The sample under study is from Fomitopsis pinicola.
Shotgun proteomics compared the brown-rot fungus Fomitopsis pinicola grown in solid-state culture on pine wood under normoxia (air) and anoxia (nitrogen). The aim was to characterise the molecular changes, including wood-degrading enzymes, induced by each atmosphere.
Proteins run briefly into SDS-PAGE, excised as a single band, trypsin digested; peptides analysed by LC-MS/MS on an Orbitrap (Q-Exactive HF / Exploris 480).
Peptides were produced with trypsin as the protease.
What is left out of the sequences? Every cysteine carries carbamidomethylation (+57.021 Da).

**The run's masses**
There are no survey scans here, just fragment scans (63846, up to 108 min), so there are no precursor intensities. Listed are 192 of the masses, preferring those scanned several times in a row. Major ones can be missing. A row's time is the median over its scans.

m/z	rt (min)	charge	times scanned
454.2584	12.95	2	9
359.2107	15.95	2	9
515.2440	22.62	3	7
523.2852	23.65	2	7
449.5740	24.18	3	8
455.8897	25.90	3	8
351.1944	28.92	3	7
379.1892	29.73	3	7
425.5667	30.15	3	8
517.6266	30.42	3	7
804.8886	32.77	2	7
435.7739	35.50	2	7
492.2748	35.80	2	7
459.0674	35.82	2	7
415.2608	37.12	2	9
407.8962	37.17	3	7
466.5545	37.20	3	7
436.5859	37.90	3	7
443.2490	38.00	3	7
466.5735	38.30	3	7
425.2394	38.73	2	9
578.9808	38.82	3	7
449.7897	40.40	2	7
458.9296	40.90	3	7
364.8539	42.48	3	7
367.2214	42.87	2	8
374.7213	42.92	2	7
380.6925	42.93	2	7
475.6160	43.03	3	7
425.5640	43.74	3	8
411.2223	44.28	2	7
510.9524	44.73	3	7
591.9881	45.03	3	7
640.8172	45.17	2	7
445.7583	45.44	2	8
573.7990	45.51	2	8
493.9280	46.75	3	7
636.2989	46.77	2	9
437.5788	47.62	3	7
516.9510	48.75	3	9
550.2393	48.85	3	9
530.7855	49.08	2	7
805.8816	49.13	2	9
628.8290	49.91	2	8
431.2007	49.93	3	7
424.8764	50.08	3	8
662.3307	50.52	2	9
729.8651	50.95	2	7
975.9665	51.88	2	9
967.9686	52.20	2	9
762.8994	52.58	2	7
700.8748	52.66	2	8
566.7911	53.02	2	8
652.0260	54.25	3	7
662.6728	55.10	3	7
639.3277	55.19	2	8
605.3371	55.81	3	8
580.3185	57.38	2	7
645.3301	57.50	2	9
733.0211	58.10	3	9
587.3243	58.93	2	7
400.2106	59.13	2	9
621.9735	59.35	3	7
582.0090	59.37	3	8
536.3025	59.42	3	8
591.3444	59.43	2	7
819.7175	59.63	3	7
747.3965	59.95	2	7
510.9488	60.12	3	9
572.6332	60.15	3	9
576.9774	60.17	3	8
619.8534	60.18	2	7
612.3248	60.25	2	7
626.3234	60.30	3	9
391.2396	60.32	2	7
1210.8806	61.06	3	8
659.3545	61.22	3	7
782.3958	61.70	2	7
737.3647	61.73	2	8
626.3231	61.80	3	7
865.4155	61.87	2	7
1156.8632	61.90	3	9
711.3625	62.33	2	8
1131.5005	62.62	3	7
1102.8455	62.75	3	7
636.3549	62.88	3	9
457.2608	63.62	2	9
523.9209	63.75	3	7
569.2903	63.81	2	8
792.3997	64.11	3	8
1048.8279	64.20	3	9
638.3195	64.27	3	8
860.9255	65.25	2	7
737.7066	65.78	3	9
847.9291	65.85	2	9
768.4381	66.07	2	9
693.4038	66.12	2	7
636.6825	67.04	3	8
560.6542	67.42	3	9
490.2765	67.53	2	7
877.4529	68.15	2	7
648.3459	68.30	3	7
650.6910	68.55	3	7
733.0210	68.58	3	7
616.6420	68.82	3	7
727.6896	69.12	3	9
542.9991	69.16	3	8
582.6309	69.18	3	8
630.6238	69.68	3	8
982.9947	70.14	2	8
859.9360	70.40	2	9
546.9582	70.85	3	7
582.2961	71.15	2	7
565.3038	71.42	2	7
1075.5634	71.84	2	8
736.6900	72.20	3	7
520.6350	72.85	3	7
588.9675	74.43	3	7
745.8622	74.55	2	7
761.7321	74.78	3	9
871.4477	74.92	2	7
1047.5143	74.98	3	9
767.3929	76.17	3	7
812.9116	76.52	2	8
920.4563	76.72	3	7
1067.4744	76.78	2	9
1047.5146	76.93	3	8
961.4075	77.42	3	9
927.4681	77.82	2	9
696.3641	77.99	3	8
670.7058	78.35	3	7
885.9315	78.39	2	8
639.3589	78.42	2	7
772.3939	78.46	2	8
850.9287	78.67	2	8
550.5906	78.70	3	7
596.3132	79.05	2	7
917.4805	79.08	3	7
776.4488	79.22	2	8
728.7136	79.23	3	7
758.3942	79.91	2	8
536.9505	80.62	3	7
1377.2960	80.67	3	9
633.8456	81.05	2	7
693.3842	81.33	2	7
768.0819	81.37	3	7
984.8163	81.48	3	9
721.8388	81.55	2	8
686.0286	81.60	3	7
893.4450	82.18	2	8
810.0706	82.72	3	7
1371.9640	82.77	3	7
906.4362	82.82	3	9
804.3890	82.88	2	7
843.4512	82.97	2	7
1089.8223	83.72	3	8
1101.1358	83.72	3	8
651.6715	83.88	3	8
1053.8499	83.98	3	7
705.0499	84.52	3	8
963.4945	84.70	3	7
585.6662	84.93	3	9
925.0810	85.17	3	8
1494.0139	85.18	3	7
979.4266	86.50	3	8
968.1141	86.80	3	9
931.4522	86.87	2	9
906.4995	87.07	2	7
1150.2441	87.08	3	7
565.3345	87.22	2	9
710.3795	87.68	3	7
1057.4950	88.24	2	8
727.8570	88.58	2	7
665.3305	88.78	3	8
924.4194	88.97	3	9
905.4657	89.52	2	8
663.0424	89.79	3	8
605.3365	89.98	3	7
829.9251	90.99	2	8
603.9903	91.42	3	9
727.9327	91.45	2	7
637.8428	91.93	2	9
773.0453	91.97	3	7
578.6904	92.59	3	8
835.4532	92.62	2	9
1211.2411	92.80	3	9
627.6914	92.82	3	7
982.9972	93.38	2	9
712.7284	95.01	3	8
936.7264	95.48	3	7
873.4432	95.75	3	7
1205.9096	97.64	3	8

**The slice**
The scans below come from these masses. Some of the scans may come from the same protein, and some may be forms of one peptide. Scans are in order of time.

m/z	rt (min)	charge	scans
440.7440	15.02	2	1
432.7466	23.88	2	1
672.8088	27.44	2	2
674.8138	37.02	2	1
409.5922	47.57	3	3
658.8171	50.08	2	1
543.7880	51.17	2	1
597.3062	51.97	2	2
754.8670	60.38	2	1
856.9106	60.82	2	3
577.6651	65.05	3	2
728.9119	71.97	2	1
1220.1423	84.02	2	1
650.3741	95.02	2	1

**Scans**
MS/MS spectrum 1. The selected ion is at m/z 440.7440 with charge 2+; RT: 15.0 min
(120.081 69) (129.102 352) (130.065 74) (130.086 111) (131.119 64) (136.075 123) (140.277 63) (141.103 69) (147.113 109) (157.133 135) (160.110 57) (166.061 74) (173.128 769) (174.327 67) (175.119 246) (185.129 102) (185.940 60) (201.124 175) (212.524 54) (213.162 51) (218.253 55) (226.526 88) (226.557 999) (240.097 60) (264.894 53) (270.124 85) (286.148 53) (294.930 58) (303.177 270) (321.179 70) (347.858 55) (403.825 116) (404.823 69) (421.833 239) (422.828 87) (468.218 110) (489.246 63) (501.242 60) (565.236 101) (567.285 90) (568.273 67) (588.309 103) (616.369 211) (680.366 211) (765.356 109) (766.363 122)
Possible sequences: {"TVIVM[Oxidation]SSK": "99%"}
Fragment matches: 147.11 = y1; 321.18 = y3; 468.22 = y4; 567.29 = y5; 680.37 = y6; 201.12 = b2; 129.10 = y1-H2O; 130.09 = y1-NH3; 616.37 = y6-CH4SO; 173.13 = a2

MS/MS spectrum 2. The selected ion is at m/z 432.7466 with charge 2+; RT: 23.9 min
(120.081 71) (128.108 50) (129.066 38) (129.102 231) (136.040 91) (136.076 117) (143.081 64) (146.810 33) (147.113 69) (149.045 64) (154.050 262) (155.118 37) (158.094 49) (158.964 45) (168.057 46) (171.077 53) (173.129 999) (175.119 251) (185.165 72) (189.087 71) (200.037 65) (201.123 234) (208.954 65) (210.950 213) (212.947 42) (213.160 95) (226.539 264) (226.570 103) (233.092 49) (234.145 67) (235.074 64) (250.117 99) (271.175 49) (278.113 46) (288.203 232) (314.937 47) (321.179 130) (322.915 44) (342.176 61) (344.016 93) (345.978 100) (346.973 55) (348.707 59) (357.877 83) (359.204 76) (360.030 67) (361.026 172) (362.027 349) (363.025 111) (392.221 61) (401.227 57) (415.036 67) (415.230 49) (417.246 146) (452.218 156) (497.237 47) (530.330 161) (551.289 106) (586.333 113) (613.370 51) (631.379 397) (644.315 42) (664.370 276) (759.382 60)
Relative to scan 1, this peptide measures about 15.99 Da lighter. Recurring here: scan 1's b2, y1 and y3. Shifted by that mass: scan 1's y4 to 452.22, y5 to 551.29, y6 to 664.37.
Possible sequences: {"TVIVMSSK": "99%"}
Fragment matches: 147.11 = y1; 234.15 = y2; 321.18 = y3; 452.22 = y4; 551.29 = y5; 664.37 = y6; 201.12 = b2; 129.10 = y1-H2O; 173.13 = a2

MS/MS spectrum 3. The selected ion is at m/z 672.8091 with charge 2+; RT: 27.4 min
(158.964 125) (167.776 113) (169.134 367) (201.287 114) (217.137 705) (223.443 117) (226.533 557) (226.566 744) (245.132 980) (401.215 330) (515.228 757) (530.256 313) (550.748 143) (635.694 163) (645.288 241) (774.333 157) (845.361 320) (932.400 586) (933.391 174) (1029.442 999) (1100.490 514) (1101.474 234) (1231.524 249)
Possible sequences: {"IMAPSAEDEPER": "99%"}
Fragment matches: 401.22 = y3; 530.26 = y4; 645.29 = y5; 774.33 = y6; 845.36 = y7; 932.40 = y8; 1029.44 = y9; 515.23 = y9 2+; 1100.49 = y10; 550.75 = y10 2+; 1231.52 = y11; 245.13 = b2; 217.14 = a2

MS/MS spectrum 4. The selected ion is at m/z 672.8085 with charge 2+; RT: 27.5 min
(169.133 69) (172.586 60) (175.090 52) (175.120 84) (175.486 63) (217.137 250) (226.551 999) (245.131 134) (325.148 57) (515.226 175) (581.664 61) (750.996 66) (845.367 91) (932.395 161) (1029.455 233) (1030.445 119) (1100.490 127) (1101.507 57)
The same precursor as scan 3 and at about the same time. Shared peaks include that scan's b2, y7, y8, y9, y9 2+ and y10.
Possible sequences: {"IMAPSAEDEPER": "90%"}
Fragment matches: 175.12 = y1; 845.37 = y7; 932.40 = y8; 1029.46 = y9; 515.23 = y9 2+; 1100.49 = y10; 245.13 = b2; 217.14 = a2

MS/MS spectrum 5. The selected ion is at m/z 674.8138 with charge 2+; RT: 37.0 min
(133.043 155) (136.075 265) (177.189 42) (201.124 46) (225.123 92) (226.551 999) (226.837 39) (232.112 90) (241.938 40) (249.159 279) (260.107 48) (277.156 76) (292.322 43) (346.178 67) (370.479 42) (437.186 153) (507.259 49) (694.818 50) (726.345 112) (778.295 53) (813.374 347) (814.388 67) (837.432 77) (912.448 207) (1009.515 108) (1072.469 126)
Possible sequences: {"YLCVSGSNSSFK": "90%"}
Fragment matches: 726.35 = y7; 813.37 = y8; 912.45 = y9; 1072.47 = y10; 277.16 = b2; 437.19 = b3; 249.16 = a2; 232.11 = internal CV-CO; 260.11 = internal CV; 133.04 = Imm-C(cam); 136.08 = Imm-Y

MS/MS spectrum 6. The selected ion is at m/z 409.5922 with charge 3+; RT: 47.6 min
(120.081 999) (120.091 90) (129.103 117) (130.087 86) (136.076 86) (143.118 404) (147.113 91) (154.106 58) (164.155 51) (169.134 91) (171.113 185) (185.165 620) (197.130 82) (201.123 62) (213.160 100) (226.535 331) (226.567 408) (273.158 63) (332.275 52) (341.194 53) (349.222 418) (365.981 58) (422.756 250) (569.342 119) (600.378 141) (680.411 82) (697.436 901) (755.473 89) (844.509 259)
Possible sequences: {"VIGIFPSRPIK": "99%"}
Fragment matches: 147.11 = y1; 600.38 = y5; 697.44 = y6; 349.22 = y6 2+; 844.51 = y7; 422.76 = y7 2+; 213.16 = b2; 129.10 = y1-H2O; 130.09 = y1-NH3; 680.41 = y6-NH3; 185.17 = a2; 143.12 = internal IG-CO; 171.11 = internal IG; 341.19 = internal PSR; 120.08 = Imm-F

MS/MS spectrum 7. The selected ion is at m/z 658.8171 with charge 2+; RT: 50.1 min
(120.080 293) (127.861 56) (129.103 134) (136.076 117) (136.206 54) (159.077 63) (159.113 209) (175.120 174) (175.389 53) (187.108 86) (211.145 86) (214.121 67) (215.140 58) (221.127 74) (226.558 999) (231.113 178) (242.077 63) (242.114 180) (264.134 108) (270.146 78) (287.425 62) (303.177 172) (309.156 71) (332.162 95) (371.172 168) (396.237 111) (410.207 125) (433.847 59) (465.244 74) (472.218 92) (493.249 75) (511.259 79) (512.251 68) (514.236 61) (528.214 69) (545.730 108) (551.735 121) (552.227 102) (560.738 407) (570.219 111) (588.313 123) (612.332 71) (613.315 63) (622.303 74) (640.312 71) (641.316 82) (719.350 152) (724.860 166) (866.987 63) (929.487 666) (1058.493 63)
Possible sequences: {"GSDGAPLMGLDQR": "90%"}
Fragment matches: 175.12 = y1; 303.18 = y2; 588.31 = y5; 719.35 = y6; 929.49 = y8; 465.24 = y8 2+; 242.08 = b3-H2O

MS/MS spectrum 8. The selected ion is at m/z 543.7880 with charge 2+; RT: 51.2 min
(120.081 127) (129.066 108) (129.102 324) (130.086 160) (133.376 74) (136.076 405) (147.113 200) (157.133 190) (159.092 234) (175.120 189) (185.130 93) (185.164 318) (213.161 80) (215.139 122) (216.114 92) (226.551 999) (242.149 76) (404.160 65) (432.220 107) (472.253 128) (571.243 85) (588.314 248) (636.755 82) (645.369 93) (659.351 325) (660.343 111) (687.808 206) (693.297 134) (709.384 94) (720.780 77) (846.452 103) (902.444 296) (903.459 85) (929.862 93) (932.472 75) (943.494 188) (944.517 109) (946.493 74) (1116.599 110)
Possible sequences: {"ALGWAGVAADR": "99%"}
Fragment matches: 175.12 = y1; 432.22 = y4; 588.31 = y6; 659.35 = y7; 902.44 = y9; 185.13 = b2; 242.15 = b3; 157.13 = a2; 159.09 = Imm-W

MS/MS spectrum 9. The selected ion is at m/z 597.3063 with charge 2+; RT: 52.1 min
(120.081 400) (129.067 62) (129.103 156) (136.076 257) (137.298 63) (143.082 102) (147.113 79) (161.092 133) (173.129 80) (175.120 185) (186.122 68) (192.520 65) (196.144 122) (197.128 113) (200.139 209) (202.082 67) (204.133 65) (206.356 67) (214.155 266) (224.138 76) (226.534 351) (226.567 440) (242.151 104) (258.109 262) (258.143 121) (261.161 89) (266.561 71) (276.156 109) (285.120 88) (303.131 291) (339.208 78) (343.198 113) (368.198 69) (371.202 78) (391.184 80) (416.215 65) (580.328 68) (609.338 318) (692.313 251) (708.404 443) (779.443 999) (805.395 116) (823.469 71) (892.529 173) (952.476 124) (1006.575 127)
Possible sequences: {"QLFISDVDEK": "99%"}
Fragment matches: 147.11 = y1; 276.16 = y2; 391.18 = y3; 692.31 = y6; 805.40 = y7; 242.15 = b2; 129.10 = y1-H2O; 258.14 = y2-H2O; 224.14 = b2-H2O; 214.16 = a2; 120.08 = Imm-F
Probable second peptide in the scan: TSNIAVSAYLR, charge 2, m/z 597.83; its peaks: 175.12 = y1; 303.13 = b3; 416.22 = b4; 609.34 = y5; 708.40 = y6; 779.44 = y7; 892.53 = y8; 1006.58 = y9

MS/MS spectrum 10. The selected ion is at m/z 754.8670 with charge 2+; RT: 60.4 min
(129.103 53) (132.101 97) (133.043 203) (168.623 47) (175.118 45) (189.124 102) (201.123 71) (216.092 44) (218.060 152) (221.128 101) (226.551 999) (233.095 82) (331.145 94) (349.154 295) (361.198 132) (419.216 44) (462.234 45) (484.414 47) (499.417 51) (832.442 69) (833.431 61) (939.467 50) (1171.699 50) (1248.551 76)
Possible sequences: {"VTATATQVDSSVCGL": "85%"}
Fragment matches: 132.10 = y1; 189.12 = y2; 349.15 = y3; 201.12 = b2; 331.15 = y3-H2O; 133.04 = Imm-C(cam)

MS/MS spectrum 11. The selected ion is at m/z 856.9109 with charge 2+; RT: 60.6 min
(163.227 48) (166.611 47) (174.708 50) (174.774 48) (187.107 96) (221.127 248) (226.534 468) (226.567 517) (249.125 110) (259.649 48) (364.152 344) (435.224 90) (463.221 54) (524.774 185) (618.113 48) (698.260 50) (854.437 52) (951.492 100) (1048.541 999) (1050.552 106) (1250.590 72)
Possible sequences: {"TFDVSDPPSGTTYLGR": "90%"}
Fragment matches: 854.44 = y8; 951.49 = y9; 1048.54 = y10; 524.77 = y10 2+; 1250.59 = y12; 249.13 = b2; 364.15 = b3; 463.22 = b4; 221.13 = a2; 435.22 = a4; 187.11 = internal VS

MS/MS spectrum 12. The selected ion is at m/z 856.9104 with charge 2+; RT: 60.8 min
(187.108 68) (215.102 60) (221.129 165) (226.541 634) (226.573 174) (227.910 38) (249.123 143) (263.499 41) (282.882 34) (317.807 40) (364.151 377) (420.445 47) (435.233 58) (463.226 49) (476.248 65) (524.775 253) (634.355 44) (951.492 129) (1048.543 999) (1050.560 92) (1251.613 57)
Same precursor as scan 11 and at about the same time. The peaks in common include scan 11's b2, b3, y9, y10 and y10 2+.
Possible sequences: {"TFDVSDPPSGTTYLGR": "90%"}
Fragment matches: 951.49 = y9; 476.25 = y9 2+; 1048.54 = y10; 524.78 = y10 2+; 249.12 = b2; 364.15 = b3; 221.13 = a2; 187.11 = internal VS; 215.10 = internal DV

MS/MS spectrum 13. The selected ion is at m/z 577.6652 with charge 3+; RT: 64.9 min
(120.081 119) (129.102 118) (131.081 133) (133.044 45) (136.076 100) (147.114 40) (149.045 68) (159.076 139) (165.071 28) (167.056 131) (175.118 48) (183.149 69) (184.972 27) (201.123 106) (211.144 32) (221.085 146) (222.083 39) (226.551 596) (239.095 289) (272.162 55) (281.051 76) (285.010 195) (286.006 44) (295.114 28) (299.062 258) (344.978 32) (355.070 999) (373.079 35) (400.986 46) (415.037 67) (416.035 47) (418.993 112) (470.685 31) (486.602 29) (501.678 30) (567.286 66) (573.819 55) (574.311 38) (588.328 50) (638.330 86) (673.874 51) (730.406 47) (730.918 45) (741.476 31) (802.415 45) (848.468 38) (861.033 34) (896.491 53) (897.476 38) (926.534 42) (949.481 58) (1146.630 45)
Possible sequences: {"SALLSIHLAEVEHALK": "90%"}
Fragment matches: 147.11 = y1; 896.49 = y8; 1146.63 = y10; 573.82 = y10 2+; 673.87 = y12 2+; 730.41 = y13 2+; 159.08 = b2; 272.16 = b3; 129.10 = y1-H2O; 131.08 = a2

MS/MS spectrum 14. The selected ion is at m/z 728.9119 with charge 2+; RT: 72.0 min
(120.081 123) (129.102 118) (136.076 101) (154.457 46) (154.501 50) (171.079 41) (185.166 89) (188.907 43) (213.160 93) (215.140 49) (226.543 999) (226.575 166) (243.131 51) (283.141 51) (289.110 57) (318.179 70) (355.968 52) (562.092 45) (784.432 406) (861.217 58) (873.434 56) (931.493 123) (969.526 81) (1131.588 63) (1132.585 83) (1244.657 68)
Possible sequences: {"VIIEAFPGPGTLSR": "90%"}
Fragment matches: 784.43 = y8; 931.49 = y9; 1131.59 = y11; 1244.66 = y12; 213.16 = b2; 185.17 = a2; 120.08 = Imm-F; 1132.59 = y11 13C

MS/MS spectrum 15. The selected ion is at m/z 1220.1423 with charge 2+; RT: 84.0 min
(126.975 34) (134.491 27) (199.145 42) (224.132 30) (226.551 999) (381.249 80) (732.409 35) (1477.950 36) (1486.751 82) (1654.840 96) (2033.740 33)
Possible sequences: {"VVISISGEPAPQEGTIEWTGALGK": "60%"}
Fragment matches: 732.41 = y7; 1486.75 = y14; 1654.84 = y16; 199.15 = b2; 381.25 = b4-H2O

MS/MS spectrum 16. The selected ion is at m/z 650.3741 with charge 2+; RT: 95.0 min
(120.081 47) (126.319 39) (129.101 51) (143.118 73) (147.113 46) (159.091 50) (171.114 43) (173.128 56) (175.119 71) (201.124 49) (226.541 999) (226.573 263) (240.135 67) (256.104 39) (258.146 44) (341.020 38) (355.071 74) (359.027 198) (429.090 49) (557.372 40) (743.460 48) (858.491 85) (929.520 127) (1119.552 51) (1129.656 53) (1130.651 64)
Possible sequences: {"GLSLADWALVVR": "99%"}
Fragment matches: 175.12 = y1; 557.37 = y5; 743.46 = y6; 858.49 = y7; 929.52 = y8; 1129.66 = y10; 171.11 = b2; 258.15 = b3; 240.14 = b3-H2O; 143.12 = a2; 159.09 = Imm-W; 1130.65 = y10 13C

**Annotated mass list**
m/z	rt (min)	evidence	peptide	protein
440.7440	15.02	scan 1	TVIVM[Oxidation]SSK	LAG1-DNAbind-domain-containing protein (S8FV28)
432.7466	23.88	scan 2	TVIVMSSK	LAG1-DNAbind-domain-containing protein (S8FV28)
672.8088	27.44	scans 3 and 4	IMAPSAEDEPER	LAG1-DNAbind-domain-containing protein (S8FV28)
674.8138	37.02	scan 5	YLCVSGSNSSFK	LAG1-DNAbind-domain-containing protein (S8FV28)
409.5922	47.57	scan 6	VIGIFPSRPIK	LAG1-DNAbind-domain-containing protein (S8FV28)
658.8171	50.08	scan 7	GSDGAPLMGLDQR	LAG1-DNAbind-domain-containing protein (S8FV28)
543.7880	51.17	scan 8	ALGWAGVAADR	Uncharacterized protein (S8EPI0)
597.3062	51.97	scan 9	QLFISDVDEK	LAG1-DNAbind-domain-containing protein (S8FV28)
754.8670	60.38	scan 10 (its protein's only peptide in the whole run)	VTATATQVDSSVCGL	Cerato-platanin (S8ECE8) (rests on one peptide)
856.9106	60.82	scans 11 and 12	TFDVSDPPSGTTYLGR	LAG1-DNAbind-domain-containing protein (S8FV28)
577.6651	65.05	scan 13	SALLSIHLAEVEHALK	Uncharacterized protein (S8EPI0)
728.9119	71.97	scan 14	VIIEAFPGPGTLSR	rRNA adenine N(6)-methyltransferase (S8DVS5)
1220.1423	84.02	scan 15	VVISISGEPAPQEGTIEWTGALGK (uncertain)	LAG1-DNAbind-domain-containing protein (S8FV28), if the peptide is right
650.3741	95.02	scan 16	GLSLADWALVVR	rRNA adenine N(6)-methyltransferase (S8DVS5)

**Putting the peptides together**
- Scans 1, 2, 3, 4, 5, 6, 7, 9, 11 and 12: 7 peptides of LAG1-DNAbind-domain-containing protein (FOMPIDRAFT_136788, S8FV28, Fomitopsis schrenkii). These scans cover residues 234-241, 309-324, 329-338, 348-370 and 410-434 of its 866 residues. Scan 15 may belong here too.
- Scans 8 and 13: 2 peptides of Uncharacterized protein (FOMPIDRAFT_1044501, S8EPI0, Fomitopsis schrenkii). These scans cover residues 365-380 and 484-494 of its 530 residues.
- Scans 14 and 16: 2 peptides of rRNA adenine N(6)-methyltransferase (FOMPIDRAFT_1025135, S8DVS5, Fomitopsis schrenkii). These scans cover residues 82-95 and 350-361 of its 391 residues.